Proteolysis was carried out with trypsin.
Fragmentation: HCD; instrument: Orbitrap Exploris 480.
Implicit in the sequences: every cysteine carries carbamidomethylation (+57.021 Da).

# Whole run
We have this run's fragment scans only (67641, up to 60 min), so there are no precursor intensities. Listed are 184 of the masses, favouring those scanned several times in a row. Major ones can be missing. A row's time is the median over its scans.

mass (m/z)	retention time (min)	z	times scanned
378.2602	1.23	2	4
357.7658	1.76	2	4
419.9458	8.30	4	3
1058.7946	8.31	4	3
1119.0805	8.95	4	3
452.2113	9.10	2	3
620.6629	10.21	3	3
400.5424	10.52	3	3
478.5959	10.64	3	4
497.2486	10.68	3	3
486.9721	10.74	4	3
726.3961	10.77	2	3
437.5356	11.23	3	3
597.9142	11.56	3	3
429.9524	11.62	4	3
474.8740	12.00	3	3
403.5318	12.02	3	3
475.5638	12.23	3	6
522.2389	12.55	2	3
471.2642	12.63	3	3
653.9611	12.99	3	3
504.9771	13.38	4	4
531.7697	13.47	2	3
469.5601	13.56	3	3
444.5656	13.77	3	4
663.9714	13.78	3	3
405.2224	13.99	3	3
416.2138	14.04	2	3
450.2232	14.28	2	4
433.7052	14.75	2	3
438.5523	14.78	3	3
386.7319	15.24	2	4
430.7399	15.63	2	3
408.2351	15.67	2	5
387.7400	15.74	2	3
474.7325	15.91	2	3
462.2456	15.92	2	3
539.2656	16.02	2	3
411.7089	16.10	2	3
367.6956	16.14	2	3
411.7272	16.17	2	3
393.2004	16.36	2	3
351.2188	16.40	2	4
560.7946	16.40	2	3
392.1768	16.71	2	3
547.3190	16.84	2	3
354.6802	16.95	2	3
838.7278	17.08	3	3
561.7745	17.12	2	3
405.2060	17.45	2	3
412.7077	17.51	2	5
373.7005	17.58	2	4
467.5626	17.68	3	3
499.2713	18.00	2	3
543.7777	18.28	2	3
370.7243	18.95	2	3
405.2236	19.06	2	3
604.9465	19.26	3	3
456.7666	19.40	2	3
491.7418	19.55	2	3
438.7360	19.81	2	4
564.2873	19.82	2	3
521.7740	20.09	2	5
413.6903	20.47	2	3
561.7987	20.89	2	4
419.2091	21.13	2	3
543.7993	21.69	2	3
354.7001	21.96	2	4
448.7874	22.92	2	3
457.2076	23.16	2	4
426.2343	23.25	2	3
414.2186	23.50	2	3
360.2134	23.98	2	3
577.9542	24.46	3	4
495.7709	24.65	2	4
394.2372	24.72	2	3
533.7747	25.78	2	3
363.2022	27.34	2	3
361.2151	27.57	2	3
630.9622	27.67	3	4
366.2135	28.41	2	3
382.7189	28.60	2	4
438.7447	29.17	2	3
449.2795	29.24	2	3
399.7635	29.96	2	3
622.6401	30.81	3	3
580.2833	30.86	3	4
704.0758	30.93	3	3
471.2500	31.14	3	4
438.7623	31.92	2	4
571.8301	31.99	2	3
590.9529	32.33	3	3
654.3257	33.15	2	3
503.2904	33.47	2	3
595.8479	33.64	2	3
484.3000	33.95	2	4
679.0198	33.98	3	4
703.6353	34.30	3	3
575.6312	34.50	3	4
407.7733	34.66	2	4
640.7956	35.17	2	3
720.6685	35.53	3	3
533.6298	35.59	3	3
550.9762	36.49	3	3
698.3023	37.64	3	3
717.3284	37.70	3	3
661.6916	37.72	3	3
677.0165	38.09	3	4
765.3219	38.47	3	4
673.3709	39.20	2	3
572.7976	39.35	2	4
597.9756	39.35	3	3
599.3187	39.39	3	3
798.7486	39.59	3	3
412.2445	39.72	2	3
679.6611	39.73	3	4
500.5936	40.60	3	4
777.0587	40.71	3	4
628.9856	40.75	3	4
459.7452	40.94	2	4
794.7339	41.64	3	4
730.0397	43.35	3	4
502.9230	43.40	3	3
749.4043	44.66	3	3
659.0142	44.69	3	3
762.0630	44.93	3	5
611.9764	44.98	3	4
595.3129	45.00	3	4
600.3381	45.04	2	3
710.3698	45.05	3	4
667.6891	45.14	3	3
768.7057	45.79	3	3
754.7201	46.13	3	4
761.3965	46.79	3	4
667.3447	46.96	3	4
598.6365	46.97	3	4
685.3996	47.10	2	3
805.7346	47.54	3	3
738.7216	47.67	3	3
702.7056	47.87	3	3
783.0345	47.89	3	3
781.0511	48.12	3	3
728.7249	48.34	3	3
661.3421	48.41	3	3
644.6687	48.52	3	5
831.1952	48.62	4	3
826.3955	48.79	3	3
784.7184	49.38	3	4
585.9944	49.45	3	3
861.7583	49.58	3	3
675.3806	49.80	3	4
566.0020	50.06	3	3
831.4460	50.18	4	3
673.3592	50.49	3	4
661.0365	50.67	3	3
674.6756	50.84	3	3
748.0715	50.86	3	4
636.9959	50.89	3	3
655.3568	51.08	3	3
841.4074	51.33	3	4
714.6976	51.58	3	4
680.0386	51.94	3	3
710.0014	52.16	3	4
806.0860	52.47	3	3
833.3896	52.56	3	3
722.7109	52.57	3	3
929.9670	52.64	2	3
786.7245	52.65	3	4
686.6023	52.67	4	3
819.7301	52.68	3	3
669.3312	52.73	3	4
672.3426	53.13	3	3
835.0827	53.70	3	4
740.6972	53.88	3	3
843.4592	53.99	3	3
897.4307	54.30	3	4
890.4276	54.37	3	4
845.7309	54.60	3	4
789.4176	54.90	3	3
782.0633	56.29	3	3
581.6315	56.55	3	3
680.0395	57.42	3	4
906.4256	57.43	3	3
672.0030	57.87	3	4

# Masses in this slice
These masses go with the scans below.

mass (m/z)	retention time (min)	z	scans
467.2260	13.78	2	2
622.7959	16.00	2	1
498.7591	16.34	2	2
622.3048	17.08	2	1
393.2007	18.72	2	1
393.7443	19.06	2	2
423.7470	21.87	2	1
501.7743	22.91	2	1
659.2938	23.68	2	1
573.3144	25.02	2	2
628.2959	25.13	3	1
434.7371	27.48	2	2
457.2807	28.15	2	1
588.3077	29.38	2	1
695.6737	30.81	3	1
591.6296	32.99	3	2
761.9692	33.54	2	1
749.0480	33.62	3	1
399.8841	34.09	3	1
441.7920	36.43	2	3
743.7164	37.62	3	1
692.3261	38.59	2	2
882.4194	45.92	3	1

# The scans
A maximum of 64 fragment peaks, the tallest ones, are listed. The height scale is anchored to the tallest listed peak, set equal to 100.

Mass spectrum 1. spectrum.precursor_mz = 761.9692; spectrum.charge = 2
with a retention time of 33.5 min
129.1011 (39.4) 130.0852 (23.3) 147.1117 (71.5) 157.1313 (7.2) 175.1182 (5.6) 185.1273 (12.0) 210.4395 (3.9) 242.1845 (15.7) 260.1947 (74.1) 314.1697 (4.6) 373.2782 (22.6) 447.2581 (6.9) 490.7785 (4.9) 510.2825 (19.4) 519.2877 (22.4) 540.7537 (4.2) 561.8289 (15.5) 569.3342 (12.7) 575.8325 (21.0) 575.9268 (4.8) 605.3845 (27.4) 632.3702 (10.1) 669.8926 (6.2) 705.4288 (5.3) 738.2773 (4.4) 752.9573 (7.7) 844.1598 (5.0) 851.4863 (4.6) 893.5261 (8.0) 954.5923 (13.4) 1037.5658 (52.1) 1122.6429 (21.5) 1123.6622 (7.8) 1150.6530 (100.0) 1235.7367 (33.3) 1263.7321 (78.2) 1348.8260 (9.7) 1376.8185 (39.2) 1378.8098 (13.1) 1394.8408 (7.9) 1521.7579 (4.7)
Identified fragments: 147.1117 (y1 +K); 260.1947 (y2 +L); 373.2782 (y3 +I); 954.5923 (y9); 605.3845 (y11²⁺ +VR); 705.4288 (y13²⁺ +AE); 185.1273 (b2 +IA); 314.1697 (b3 +E); 569.3342 (b5 +VR); 447.2581 (b8²⁺ +PQV); 490.7785 (b9²⁺ +S); 1037.5658 (b10 +G); 519.2877 (b10²⁺); 1150.6530 (b11 +I); 575.8325 (b11²⁺); 1263.7321 (b12 +I); 632.3702 (b12²⁺); 1376.8185 (b13 +L); 129.1011 (y1-H2O); 130.0852 (y1-NH3); 242.1845 (y2-H2O); 510.2825 (b10-H2O²⁺); 157.1313 (a2); 1235.7367 (a12); 1348.8260 (a13); 752.9573 (parent-H2O²⁺)
Candidate: IAEVRPQVSGIILK [very high]

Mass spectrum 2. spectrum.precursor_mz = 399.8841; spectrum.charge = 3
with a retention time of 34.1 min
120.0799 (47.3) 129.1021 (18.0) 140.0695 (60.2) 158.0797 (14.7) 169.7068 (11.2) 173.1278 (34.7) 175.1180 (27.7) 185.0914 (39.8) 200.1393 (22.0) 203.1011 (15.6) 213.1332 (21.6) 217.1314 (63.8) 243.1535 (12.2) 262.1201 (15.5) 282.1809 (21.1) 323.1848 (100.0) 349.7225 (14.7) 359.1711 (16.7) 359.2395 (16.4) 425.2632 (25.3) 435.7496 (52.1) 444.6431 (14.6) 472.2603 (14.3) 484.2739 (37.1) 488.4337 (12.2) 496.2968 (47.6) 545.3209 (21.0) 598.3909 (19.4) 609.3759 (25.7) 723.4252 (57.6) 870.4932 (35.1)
Identified fragments: 175.1180 (y1 +R); 425.2632 (y3 +HL); 213.1332 (y3²⁺); 496.2968 (y4 +A); 609.3759 (y5 +L); 723.4252 (y6 +N); 870.4932 (y7 +F); 435.7496 (y7²⁺); 484.2739 (y8²⁺ +P); 323.1848 (y8³⁺); 203.1011 (a2); 359.1711 (PFN internal); 120.0799 (Imm-F)
Candidate: ETPFNLAHLR [very high]

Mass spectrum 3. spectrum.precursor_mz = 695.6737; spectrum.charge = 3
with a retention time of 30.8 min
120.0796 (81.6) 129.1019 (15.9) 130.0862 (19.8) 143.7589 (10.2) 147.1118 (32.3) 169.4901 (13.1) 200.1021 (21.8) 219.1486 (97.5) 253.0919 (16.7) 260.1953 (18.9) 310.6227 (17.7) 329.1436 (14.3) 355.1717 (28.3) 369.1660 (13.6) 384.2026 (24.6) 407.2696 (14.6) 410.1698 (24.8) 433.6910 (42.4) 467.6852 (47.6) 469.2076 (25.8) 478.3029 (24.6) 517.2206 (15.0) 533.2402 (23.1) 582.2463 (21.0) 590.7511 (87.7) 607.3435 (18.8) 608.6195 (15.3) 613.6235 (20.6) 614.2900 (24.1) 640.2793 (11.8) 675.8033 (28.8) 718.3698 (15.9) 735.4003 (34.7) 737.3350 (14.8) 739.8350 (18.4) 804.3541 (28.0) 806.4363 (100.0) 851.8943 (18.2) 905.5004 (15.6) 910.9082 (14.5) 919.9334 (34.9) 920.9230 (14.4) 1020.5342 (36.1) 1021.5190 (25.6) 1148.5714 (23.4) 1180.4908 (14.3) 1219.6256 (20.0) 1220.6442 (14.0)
Identified fragments: 147.1118 (y1 +K); 260.1953 (y2 +I); 407.2696 (y3 +F); 478.3029 (y4 +A); 607.3435 (y5 +E); 735.4003 (y6 +Q); 806.4363 (y7 +A); 905.5004 (y8 +V); 1020.5342 (y9 +D); 1148.5714 (y10 +Q); 1219.6256 (y11 +A); 919.9334 (y16²⁺); 613.6235 (y16³⁺); 384.2026 (b3 +FVH); 737.3350 (b6 +DTH); 369.1660 (b6²⁺); 433.6910 (b7²⁺ +E); 469.2076 (b8²⁺ +A); 533.2402 (b9²⁺ +Q); 1180.4908 (b10 +D); 590.7511 (b10²⁺); 640.2793 (b11²⁺ +V); 675.8033 (b12²⁺ +A); 739.8350 (b13²⁺ +Q); 804.3541 (b14²⁺ +E); 129.1019 (y1-H2O); 130.0862 (y1-NH3); 718.3698 (y6-NH3); 582.2463 (b10-NH3²⁺); 219.1486 (a2); 200.1021 (AQ internal); 253.0919 (HD internal); 329.1436 (EAQ internal); 120.0796 (Imm-F)
Candidate: FVHDTHEAQDVAQEAFIK [very high]

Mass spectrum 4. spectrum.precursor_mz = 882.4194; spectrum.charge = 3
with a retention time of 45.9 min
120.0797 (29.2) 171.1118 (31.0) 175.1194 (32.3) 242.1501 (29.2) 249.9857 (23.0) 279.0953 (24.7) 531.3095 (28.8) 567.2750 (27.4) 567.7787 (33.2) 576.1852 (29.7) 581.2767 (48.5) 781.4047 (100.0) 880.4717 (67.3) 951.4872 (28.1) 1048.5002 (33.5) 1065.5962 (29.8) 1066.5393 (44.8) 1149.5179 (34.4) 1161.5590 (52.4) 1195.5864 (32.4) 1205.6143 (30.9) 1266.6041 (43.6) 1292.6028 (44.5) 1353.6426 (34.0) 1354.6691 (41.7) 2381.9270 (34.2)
Identified fragments: 531.3095 (y5); 781.4047 (y7 +SY); 880.4717 (y8 +V); 1066.5393 (y10 +DA); 1195.5864 (y11 +E); 1266.6041 (y12 +A); 1353.6426 (y13 +S); 1161.5590 (b10); 581.2767 (b10²⁺); 1292.6028 (b11 +M); 171.1118 (AV internal); 120.0797 (Imm-F)
Candidate: IAVDTERDNFMSAEDAVSYGLVDK [high]

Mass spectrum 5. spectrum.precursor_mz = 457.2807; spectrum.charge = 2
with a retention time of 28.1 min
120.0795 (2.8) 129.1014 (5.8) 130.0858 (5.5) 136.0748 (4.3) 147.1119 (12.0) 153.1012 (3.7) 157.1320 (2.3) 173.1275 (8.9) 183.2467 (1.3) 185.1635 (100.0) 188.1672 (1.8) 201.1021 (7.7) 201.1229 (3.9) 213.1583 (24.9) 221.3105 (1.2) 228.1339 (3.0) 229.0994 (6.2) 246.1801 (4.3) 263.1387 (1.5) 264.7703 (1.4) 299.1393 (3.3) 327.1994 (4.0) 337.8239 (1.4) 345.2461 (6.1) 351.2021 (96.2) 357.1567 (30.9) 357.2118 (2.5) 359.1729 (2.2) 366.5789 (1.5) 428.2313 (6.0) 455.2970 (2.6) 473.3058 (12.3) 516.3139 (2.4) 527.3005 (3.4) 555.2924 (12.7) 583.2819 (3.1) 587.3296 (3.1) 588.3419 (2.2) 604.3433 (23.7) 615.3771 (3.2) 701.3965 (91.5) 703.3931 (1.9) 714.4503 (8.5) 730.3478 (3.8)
Identified fragments: no assignments
Candidate: unassigned

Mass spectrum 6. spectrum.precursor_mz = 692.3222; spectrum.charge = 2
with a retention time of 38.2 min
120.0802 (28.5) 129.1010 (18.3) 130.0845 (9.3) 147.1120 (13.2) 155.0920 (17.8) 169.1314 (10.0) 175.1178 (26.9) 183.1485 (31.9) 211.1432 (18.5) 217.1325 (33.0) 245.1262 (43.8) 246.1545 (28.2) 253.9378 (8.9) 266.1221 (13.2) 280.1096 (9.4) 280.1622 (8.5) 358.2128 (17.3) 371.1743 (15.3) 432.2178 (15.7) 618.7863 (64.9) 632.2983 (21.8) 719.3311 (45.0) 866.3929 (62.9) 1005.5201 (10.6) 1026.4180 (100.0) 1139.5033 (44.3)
Identified fragments: 175.1178 (y1 +R); 246.1545 (y2 +A); 432.2178 (y4 +GE); 632.2983 (y6 +AE); 719.3311 (y7 +S); 866.3929 (y8 +F); 1026.4180 (y9 +C); 1139.5033 (y10 +L); 618.7863 (y11²⁺ +P); 245.1262 (b2 +FP); 358.2128 (b3 +L); 217.1325 (a2); 183.1485 (PL-CO internal); 211.1432 (PL internal); 371.1743 (PLC internal); 120.0802 (Imm-F)
Candidate: FPLCFSAEGEAR [very high]

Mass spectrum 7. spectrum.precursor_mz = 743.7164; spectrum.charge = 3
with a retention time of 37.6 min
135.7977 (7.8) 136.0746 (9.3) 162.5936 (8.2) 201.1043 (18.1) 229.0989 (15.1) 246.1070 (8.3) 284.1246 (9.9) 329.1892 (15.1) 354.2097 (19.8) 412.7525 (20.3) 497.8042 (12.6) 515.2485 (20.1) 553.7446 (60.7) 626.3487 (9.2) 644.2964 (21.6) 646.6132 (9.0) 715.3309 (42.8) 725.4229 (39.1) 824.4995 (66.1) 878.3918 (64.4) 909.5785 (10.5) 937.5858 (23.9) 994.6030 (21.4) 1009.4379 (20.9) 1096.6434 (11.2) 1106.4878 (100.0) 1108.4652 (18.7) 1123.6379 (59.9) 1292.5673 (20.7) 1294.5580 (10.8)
Identified fragments: 329.1892 (y3 +GPR); 515.2485 (y5 +GE); 644.2964 (y6 +E); 715.3309 (y7 +A); 878.3918 (y8 +Y); 1009.4379 (y9 +M); 1106.4878 (y10 +P); 553.7446 (y10²⁺); 1292.5673 (y12 +GE); 626.3487 (b6); 725.4229 (b7 +V); 824.4995 (b8 +V); 412.7525 (b8²⁺); 937.5858 (b9 +I); 994.6030 (b10 +G); 497.8042 (b10²⁺); 1123.6379 (b11 +E); 354.2097 (b7-H2O²⁺); 909.5785 (a9); 201.1043 (PM-CO internal); 229.0989 (PM internal); 284.1246 (GEP internal); 136.0746 (Imm-Y)
Candidate: RPGTITVVIGEPMYAEGEGPR [very high]

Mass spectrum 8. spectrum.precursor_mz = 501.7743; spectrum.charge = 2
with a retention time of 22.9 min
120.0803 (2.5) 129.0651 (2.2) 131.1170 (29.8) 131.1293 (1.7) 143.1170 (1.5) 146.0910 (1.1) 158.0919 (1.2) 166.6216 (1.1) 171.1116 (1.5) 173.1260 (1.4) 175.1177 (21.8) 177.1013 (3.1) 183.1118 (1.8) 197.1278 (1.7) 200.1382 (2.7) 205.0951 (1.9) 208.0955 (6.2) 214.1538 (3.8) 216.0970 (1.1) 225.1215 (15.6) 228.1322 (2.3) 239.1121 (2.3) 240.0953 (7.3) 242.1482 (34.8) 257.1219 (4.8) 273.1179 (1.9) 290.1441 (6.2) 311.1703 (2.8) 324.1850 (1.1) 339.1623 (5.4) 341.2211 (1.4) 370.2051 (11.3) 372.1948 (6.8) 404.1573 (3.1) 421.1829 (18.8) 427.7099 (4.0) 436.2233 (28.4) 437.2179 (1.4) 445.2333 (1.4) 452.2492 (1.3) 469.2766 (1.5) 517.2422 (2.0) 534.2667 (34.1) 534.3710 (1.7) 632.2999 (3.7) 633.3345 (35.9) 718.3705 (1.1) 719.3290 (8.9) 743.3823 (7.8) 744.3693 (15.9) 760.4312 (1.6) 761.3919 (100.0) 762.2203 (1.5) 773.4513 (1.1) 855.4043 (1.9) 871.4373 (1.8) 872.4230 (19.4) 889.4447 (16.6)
Identified fragments: 175.1177 (y1 +R); 290.1441 (y2 +D); 421.1829 (y3 +M); 534.2667 (y4 +L); 633.3345 (y5 +V); 761.3919 (y6 +Q); 889.4447 (y7 +Q); 445.2333 (y7²⁺); 242.1482 (b2 +IQ); 370.2051 (b3 +Q); 469.2766 (b4 +V); 158.0919 (y1-NH3); 273.1179 (y2-NH3); 404.1573 (y3-NH3); 517.2422 (y4-NH3); 743.3823 (y6-H2O); 744.3693 (y6-NH3); 372.1948 (y6-H2O²⁺); 871.4373 (y7-H2O); 872.4230 (y7-NH3); 436.2233 (y7-H2O²⁺); 225.1215 (b2-NH3); 452.2492 (b4-NH3); 214.1538 (a2); 200.1382 (QV-CO internal); 228.1322 (QV internal); 257.1219 (QQ internal)
Candidate: IQQVLMDR [very high]

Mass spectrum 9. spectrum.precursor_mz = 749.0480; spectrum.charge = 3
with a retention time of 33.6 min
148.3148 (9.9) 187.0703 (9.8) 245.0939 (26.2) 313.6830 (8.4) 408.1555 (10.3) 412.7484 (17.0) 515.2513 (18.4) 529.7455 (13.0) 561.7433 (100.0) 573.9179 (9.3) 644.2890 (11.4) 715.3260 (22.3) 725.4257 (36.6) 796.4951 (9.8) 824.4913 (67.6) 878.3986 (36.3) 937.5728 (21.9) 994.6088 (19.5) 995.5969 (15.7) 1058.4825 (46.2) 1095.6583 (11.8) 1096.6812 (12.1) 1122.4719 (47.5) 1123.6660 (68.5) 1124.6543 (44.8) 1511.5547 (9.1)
Compared with scan 7, this peptide measures about 15.99 Da heavier. The peaks in common include scan 7's b8, b8²⁺, b9, b10, y5, y6, y7 and y8. Shifted by that mass, divided by the ion's charge: that scan's y10 to 1122.4719, y10²⁺ to 561.7433.
Identified fragments: 515.2513 (y5); 644.2890 (y6 +E); 715.3260 (y7 +A); 878.3986 (y8 +Y); 1122.4719 (y10 +PM(+15.99)); 561.7433 (y10²⁺); 313.6830 (b6²⁺); 725.4257 (b7 +V); 824.4913 (b8 +V); 412.7484 (b8²⁺); 937.5728 (b9 +I); 994.6088 (b10 +G); 1058.4825 (y10-CH4SO); 529.7455 (y10-CH4SO²⁺); 796.4951 (a8); 187.0703 (GE internal); 245.0939 (PM(+15.99) internal); 408.1555 (PM(+15.99)Y internal)
Candidate: RPGTITVVIGEPM(+15.99)YAEGEGPR [very high]

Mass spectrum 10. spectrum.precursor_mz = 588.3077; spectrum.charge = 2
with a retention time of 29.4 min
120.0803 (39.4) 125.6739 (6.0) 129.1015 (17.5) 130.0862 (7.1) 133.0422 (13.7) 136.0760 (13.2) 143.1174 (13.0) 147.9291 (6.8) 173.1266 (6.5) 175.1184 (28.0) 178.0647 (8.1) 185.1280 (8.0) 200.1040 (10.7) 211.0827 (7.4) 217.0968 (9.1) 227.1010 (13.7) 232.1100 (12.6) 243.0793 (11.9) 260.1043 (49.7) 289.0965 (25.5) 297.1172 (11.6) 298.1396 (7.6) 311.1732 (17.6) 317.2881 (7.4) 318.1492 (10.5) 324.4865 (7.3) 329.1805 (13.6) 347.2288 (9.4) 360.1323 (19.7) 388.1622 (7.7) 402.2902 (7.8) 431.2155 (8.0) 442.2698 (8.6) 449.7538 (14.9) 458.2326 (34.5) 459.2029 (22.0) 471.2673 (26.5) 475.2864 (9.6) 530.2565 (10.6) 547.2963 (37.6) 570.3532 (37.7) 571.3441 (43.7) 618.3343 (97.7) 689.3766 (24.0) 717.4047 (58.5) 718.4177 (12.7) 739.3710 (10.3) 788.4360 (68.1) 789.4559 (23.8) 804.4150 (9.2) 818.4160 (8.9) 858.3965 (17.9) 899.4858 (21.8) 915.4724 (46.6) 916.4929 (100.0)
Identified fragments: 175.1184 (y1 +R); 547.2963 (y5); 618.3343 (y6 +A); 717.4047 (y7 +V); 788.4360 (y8 +A); 916.4929 (y9 +Q); 260.1043 (b2 +VC); 388.1622 (b3 +Q); 459.2029 (b4 +A); 899.4858 (y9-NH3); 530.2565 (y10-NH3²⁺); 232.1100 (a2); 185.1280 (LA internal); 289.0965 (CQ internal); 360.1323 (CQA internal); 133.0422 (Imm-C(cam))
Candidate: VCQAVAGMLAR [very high]

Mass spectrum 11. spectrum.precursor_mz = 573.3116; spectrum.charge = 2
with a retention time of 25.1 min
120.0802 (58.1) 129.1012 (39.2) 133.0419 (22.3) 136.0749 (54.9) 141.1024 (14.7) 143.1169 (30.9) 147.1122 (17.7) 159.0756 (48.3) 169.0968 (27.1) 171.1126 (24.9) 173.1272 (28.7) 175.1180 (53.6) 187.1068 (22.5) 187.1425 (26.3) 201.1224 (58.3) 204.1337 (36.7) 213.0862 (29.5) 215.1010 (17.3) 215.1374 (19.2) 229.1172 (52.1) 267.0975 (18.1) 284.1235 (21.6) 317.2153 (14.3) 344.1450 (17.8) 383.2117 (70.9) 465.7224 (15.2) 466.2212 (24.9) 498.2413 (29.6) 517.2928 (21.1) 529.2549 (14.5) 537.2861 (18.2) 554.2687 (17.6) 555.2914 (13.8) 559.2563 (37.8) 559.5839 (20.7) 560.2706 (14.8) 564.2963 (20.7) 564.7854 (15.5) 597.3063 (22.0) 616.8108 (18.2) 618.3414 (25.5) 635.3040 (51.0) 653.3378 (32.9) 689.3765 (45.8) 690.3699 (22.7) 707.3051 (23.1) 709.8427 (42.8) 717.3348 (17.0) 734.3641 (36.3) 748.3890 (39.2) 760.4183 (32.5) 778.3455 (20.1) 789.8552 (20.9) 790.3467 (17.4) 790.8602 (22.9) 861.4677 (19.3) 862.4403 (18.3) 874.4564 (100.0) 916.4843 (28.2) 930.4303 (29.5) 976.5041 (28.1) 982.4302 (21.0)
Identified fragments: 147.1122 (y1 +K); 204.1337 (y2 +G); 317.2153 (y3 +L); 517.2928 (y5 +EA); 618.3414 (y6 +T); 689.3765 (y7 +A); 760.4183 (y8 +A); 874.4564 (y9 +N); 159.0756 (b2 +TG); 129.1012 (y1-H2O); 187.1068 (y2-NH3); 564.2963 (parent-H2O²⁺); 564.7854 (parent-NH3²⁺)
Candidate: TGINAATEALGK [very high]
Further peaks fit a co-eluting peptide: VDLDGNPCGELEQQHVDHAR, charge 4, m/z 573.01; its peaks: 175.1180 (y1); 215.1010 (b2); 383.2117 (y3); 498.2413 (y4); 597.3063 (y5); 734.3641 (y6)

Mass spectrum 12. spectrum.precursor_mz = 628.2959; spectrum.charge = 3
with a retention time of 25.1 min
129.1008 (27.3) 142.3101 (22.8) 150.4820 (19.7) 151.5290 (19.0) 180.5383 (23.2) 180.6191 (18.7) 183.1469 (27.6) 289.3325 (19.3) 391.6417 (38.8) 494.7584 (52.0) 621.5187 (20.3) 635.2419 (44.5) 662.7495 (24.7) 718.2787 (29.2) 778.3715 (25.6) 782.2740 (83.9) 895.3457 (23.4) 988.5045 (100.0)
Identified fragments: 778.3715 (y6); 988.5045 (y8 +PI); 494.7584 (y8²⁺); 635.2419 (b5); 782.2740 (b6 +M(+15.99)); 391.6417 (b6²⁺); 129.1008 (y1-H2O); 718.2787 (b6-CH4SO)
Candidate: M(+15.99)RTDDM(+15.99)LPICDKLDK [high]

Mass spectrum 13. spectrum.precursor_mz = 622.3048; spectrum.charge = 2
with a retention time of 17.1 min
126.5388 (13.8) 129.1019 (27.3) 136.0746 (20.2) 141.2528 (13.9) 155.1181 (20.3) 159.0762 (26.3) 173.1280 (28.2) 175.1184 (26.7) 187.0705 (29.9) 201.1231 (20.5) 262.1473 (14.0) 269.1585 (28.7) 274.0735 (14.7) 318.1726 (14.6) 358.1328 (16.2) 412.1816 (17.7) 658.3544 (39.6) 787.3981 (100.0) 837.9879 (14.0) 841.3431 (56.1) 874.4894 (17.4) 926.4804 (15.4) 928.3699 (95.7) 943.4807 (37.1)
Identified fragments: 175.1184 (y1 +R); 658.3544 (y5); 787.3981 (y6 +E); 943.4807 (y8 +GV); 187.0705 (b2 +DA); 358.1328 (b4 +NG); 926.4804 (y8-NH3); 159.0762 (a2)
Candidate: DANGVEQQINR [very high]

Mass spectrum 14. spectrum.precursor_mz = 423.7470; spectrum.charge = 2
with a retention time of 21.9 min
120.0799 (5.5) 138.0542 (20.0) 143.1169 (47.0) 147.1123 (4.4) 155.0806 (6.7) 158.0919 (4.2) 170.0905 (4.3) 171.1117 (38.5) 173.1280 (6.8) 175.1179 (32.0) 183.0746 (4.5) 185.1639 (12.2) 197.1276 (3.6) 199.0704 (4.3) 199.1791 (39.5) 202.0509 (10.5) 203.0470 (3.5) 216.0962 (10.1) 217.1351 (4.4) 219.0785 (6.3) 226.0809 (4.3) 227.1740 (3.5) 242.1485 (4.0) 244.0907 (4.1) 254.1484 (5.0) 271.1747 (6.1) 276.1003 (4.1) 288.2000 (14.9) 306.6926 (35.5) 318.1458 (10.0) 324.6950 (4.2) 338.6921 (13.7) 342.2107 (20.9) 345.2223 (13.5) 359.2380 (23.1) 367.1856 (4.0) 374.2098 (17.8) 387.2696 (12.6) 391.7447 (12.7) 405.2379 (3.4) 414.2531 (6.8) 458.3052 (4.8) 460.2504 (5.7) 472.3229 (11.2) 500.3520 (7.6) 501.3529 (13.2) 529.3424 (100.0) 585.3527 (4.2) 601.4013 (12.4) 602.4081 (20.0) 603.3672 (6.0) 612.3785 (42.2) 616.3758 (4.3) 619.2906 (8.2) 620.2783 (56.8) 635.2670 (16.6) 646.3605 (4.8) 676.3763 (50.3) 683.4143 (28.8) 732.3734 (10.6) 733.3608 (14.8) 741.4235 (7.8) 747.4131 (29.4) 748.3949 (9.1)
Identified fragments: 175.1179 (y1 +R); 288.2000 (y2 +L); 359.2380 (y3 +A); 472.3229 (y4 +L); 529.3424 (y5 +G); 676.3763 (y6 +M(+15.99)); 338.6921 (y6²⁺); 747.4131 (y7 +A); 374.2098 (y7²⁺); 171.1117 (b2 +VA); 318.1458 (b3 +M(+15.99)); 158.0919 (y1-NH3); 271.1747 (y2-NH3); 342.2107 (y3-NH3); 612.3785 (y6-CH4SO); 306.6926 (y6-CH4SO²⁺); 683.4143 (y7-CH4SO); 254.1484 (b3-CH4SO); 143.1169 (a2); 391.7447 (parent-CH4SO²⁺); 219.0785 (AM(+15.99) internal); 242.1485 (GLA internal); 276.1003 (AM(+15.99)G internal)
Candidate: VAM(+15.99)GLALR [very high]

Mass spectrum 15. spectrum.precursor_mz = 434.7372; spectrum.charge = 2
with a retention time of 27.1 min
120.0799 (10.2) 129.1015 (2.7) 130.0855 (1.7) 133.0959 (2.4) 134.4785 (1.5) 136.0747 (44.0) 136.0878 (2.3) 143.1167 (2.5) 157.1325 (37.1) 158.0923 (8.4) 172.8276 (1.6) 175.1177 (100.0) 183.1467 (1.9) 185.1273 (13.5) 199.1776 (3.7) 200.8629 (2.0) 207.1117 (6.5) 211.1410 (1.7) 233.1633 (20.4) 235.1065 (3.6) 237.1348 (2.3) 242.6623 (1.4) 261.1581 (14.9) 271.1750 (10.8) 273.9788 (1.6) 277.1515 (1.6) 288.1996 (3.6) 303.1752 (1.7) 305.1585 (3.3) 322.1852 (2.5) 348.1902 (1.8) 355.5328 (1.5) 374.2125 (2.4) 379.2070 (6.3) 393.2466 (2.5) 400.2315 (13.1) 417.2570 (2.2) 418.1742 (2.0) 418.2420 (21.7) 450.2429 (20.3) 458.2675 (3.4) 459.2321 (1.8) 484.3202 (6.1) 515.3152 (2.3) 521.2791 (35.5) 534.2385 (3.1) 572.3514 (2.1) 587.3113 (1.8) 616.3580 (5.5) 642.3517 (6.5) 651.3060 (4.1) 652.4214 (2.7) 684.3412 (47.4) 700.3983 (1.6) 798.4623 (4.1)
Identified fragments: 175.1177 (y1 +R); 322.1852 (y2 +F); 379.2070 (y3 +G); 450.2429 (y4 +A); 521.2791 (y5 +A); 684.3412 (y6 +Y); 185.1273 (b2 +AL); 348.1902 (b3 +Y); 158.0923 (y1-NH3); 305.1585 (y2-NH3); 157.1325 (a2); 207.1117 (YA-CO internal); 235.1065 (YA internal); 277.1515 (LY internal); 120.0799 (Imm-F); 136.0747 (Imm-Y)
Candidate: ALYAAGFR [very high]

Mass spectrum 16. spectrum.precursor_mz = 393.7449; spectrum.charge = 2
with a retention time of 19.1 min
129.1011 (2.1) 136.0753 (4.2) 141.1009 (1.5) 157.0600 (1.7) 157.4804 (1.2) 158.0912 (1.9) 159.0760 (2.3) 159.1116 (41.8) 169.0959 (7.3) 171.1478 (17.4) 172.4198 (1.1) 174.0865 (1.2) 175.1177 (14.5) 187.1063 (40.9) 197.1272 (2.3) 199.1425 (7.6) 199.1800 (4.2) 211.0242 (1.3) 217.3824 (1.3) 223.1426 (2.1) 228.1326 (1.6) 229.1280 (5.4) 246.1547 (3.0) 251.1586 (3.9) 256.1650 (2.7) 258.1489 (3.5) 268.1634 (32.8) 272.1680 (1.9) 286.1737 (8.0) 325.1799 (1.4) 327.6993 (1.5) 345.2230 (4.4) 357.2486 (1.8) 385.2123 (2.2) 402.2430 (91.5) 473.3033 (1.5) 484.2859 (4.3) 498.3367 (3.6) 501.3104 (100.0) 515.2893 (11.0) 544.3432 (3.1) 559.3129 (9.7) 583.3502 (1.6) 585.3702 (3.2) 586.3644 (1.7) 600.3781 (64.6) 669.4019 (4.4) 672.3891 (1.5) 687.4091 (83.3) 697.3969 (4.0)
Identified fragments: 175.1177 (y1 +R); 246.1547 (y2 +A); 345.2230 (y3 +V); 402.2430 (y4 +G); 501.3104 (y5 +V); 251.1586 (y5²⁺); 600.3781 (y6 +V); 687.4091 (y7 +S); 187.1063 (b2 +VS); 286.1737 (b3 +V); 158.0912 (y1-NH3); 229.1280 (y2-NH3); 385.2123 (y4-NH3); 484.2859 (y5-NH3); 583.3502 (y6-NH3); 669.4019 (y7-H2O); 169.0959 (b2-H2O); 268.1634 (b3-H2O); 159.1116 (a2); 171.1478 (VV-CO internal); 199.1425 (VV internal); 228.1326 (GVA internal); 256.1650 (VVG internal)
Candidate: VSVVGVAR [very high]

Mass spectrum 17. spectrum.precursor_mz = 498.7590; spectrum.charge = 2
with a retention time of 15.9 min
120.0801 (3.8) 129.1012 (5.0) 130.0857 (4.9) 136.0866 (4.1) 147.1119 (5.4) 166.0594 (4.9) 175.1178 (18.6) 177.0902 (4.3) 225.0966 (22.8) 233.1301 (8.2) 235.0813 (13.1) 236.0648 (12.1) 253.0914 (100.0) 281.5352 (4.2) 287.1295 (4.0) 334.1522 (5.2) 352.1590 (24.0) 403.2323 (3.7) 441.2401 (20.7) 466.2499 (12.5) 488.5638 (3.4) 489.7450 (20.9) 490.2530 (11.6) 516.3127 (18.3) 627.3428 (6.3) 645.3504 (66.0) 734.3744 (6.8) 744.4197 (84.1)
Identified fragments: 175.1178 (y1 +R); 516.3127 (y4 +VLE); 645.3504 (y5 +E); 744.4197 (y6 +V); 441.2401 (y7²⁺ +H); 253.0914 (b2 +DH); 352.1590 (b3 +V); 287.1295 (y2-NH3); 627.3428 (y5-H2O); 235.0813 (b2-H2O); 334.1522 (b3-H2O); 225.0966 (a2); 489.7450 (parent-H2O²⁺)
Candidate: DHVEVLER [low] or HDVEVLER [very low]

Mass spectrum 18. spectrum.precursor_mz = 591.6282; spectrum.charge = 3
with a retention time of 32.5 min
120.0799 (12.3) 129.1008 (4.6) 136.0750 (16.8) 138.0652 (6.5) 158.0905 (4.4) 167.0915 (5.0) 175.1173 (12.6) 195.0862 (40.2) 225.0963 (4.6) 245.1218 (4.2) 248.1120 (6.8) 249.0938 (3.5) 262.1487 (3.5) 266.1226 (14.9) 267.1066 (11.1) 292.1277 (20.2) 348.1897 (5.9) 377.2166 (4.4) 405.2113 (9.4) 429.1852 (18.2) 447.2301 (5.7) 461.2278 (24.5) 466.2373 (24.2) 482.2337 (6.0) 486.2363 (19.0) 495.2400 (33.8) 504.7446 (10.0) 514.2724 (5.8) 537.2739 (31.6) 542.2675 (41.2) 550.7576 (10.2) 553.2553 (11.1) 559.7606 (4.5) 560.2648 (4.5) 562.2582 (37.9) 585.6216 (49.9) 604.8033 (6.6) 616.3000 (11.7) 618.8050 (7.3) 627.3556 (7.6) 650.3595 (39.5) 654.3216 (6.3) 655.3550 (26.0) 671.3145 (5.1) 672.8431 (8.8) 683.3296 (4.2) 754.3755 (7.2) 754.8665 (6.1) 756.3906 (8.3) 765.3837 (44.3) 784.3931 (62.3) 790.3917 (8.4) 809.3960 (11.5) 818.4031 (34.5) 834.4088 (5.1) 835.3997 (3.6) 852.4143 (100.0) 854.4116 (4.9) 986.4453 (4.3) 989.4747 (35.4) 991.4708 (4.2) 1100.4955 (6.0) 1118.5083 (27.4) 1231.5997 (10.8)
Identified fragments: 175.1173 (y1 +R); 262.1487 (y2 +S); 466.2373 (y4 +GF); 537.2739 (y5 +A); 650.3595 (y6 +L); 765.3837 (y7 +D); 852.4143 (y8 +S); 989.4747 (y9 +H); 495.2400 (y9²⁺); 1118.5083 (y10 +E); 559.7606 (y10²⁺); 1231.5997 (y11 +I); 616.3000 (y11²⁺); 672.8431 (y12²⁺ +L); 754.3755 (y13²⁺ +Y); 818.4031 (y15²⁺ +GA); 195.0862 (b2 +HG); 266.1226 (b3 +A); 429.1852 (b4 +Y); 542.2675 (b5 +L); 655.3550 (b6 +I); 784.3931 (b7 +E); 461.2278 (b8²⁺ +H); 504.7446 (b9²⁺ +S); 562.2582 (b10²⁺ +D); 618.8050 (b11²⁺ +L); 654.3216 (b12²⁺ +A); 158.0905 (y1-NH3); 245.1218 (y2-NH3); 834.4088 (y8-H2O); 486.2363 (y9-H2O²⁺); 1100.4955 (y10-H2O); 550.7576 (y10-H2O²⁺); 809.3960 (y15-H2O²⁺); 248.1120 (b3-H2O); 553.2553 (b10-H2O²⁺); 167.0915 (a2); 514.2724 (a5); 627.3556 (a6); 585.6216 (parent-H2O³⁺); 225.0963 (HS internal); 267.1066 (EH internal); 292.1277 (GAY internal); 348.1897 (AYL internal); 405.2113 (GAYL internal); 120.0799 (Imm-F); 136.0750 (Imm-Y); 560.2648 (y10²⁺+i)
Candidate: HGAYLIEHSDLAGFSR [very high]

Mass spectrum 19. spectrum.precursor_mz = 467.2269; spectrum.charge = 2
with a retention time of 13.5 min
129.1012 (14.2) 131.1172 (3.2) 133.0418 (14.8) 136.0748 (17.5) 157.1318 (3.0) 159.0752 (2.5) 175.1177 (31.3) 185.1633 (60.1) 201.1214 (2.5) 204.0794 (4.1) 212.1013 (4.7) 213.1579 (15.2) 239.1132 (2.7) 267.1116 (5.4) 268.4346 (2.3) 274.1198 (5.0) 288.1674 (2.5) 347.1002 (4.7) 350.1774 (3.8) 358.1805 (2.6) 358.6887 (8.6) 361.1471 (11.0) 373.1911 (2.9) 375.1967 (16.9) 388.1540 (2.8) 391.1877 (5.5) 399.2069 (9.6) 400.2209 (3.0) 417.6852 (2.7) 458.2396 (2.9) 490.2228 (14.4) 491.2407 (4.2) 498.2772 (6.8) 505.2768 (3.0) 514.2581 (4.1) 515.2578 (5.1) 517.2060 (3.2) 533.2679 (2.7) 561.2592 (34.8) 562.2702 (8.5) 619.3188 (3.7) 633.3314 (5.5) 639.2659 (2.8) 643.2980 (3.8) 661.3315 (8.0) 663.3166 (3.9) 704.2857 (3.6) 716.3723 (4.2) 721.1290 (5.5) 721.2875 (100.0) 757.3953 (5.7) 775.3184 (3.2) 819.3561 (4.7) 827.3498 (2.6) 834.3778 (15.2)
Identified fragments: 175.1177 (y1 +R); 375.1967 (y3 +AE); 490.2228 (y4 +D); 561.2592 (y5 +A); 721.2875 (y6 +C); 361.1471 (y6²⁺); 834.3778 (y7 +L); 417.6852 (y7²⁺); 213.1579 (b2 +VL); 373.1911 (b3 +C); 185.1633 (a2); 274.1198 (LC internal); 347.1002 (CAD internal); 133.0418 (Imm-C(cam))
Candidate: VLCADAER [very high]

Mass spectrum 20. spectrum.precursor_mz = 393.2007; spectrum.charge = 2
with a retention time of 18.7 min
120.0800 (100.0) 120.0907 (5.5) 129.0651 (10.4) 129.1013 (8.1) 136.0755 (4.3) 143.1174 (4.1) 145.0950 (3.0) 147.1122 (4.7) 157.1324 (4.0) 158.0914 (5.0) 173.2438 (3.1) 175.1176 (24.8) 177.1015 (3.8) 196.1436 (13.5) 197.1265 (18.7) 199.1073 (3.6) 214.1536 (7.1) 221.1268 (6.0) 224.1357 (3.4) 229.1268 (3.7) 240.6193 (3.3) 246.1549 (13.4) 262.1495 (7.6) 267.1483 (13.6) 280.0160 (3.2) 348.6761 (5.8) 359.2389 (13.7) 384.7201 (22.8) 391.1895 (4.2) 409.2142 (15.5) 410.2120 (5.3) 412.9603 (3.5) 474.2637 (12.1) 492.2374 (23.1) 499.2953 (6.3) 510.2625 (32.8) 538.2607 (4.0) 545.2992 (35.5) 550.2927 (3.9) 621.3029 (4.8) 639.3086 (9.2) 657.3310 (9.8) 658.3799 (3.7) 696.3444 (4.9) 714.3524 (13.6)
Identified fragments: 175.1176 (y1 +R); 246.1549 (y2 +A); 409.2142 (y3 +Y); 510.2625 (y4 +T); 657.3310 (y5 +F); 714.3524 (y6 +G); 129.0651 (b2 +AG); 158.0914 (y1-NH3); 229.1268 (y2-NH3); 696.3444 (y6-H2O); 348.6761 (y6-H2O²⁺); 120.0800 (Imm-F); 136.0755 (Imm-Y)
Candidate: AGFTYAR [high]

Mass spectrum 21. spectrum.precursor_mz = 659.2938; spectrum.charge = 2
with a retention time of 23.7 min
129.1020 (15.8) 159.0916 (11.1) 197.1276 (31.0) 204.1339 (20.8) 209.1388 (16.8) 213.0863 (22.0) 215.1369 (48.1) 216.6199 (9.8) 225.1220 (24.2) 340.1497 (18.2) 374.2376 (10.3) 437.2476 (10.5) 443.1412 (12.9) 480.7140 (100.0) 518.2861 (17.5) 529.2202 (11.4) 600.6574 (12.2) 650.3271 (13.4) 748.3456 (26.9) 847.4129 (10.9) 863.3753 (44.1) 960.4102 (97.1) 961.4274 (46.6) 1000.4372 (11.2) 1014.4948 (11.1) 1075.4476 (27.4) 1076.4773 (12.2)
Identified fragments: 518.2861 (y4); 748.3456 (y6 +DD); 863.3753 (y7 +D); 960.4102 (y8 +P); 480.7140 (y8²⁺); 1075.4476 (y9 +D); 529.2202 (y9-H2O²⁺); 225.1220 (b2-H2O); 340.1497 (b3-H2O); 215.1369 (a2); 213.0863 (DP internal); 443.1412 (DPDD internal)
Candidate: ELDPDDDELTR [very high]

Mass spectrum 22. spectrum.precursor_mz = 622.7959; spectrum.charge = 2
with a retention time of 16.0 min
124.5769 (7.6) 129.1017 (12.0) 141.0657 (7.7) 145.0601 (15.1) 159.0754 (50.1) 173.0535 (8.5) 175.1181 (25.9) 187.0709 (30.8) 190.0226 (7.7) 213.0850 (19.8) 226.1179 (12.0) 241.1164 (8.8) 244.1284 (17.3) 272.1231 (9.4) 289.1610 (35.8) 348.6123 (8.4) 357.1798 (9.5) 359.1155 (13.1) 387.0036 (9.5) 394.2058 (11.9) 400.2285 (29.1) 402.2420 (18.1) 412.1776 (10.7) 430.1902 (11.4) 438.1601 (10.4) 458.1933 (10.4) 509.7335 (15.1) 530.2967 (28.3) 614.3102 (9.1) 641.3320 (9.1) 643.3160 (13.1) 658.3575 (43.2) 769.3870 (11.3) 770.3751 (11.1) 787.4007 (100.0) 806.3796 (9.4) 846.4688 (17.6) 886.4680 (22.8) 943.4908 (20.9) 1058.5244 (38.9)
Against scan 13, this peptide measures about 0.98 Da heavier. Recurring here: that scan's b2, y1, y5, y6 and y8. Moved by the same mass: scan 13's b4 to 359.1155.
Identified fragments: 175.1181 (y1 +R); 289.1610 (y2 +N); 402.2420 (y3 +I); 530.2967 (y4 +Q); 658.3575 (y5 +Q); 787.4007 (y6 +E); 394.2058 (y6²⁺); 886.4680 (y7 +V); 943.4908 (y8 +G); 1058.5244 (y9 +N(+0.98)); 187.0709 (b2 +DA); 359.1155 (b4 +N(+0.98)G); 458.1933 (b5 +V); 641.3320 (y5-NH3); 769.3870 (y6-H2O); 770.3751 (y6-NH3); 159.0754 (a2); 430.1902 (a5); 145.0601 (N(+0.98)G-CO internal); 173.0535 (N(+0.98)G internal); 272.1231 (N(+0.98)GV internal)
Candidate: DAN(+0.98)GVEQQINR [very high]

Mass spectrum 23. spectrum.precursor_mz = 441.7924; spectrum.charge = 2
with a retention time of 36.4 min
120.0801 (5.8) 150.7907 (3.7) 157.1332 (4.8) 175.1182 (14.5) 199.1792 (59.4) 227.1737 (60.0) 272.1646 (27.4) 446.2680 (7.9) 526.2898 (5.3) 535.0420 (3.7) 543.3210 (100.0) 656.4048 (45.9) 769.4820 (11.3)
Identified fragments: 175.1182 (y1 +R); 446.2680 (y4 +SAL); 543.3210 (y5 +P); 272.1646 (y5²⁺); 656.4048 (y6 +L); 769.4820 (y7 +I); 227.1737 (b2 +II); 526.2898 (y5-NH3); 199.1792 (a2)
Candidate: IILPSALR [high] or ILLPSALR [very low] or LILPSALR [very low]

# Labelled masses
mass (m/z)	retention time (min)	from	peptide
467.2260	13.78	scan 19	VLCADAER
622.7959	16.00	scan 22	DAN(+0.98)GVEQQINR
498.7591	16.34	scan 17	DHVEVLER (only a guess)
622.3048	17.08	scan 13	DANGVEQQINR
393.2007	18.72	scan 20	AGFTYAR
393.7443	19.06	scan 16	VSVVGVAR
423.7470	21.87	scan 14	VAM(+15.99)GLALR
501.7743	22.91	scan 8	IQQVLMDR
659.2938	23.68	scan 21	ELDPDDDELTR
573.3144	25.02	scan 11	TGINAATEALGK
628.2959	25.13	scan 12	M(+15.99)RTDDM(+15.99)LPICDKLDK
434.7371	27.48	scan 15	ALYAAGFR
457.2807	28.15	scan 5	unknown
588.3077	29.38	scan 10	VCQAVAGMLAR
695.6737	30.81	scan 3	FVHDTHEAQDVAQEAFIK
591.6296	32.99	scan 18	HGAYLIEHSDLAGFSR
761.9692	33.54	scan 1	IAEVRPQVSGIILK
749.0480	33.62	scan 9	RPGTITVVIGEPM(+15.99)YAEGEGPR
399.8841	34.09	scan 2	ETPFNLAHLR
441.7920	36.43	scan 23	IILPSALR
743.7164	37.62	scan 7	RPGTITVVIGEPMYAEGEGPR
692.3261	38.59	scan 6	FPLCFSAEGEAR
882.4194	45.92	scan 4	IAVDTERDNFMSAEDAVSYGLVDK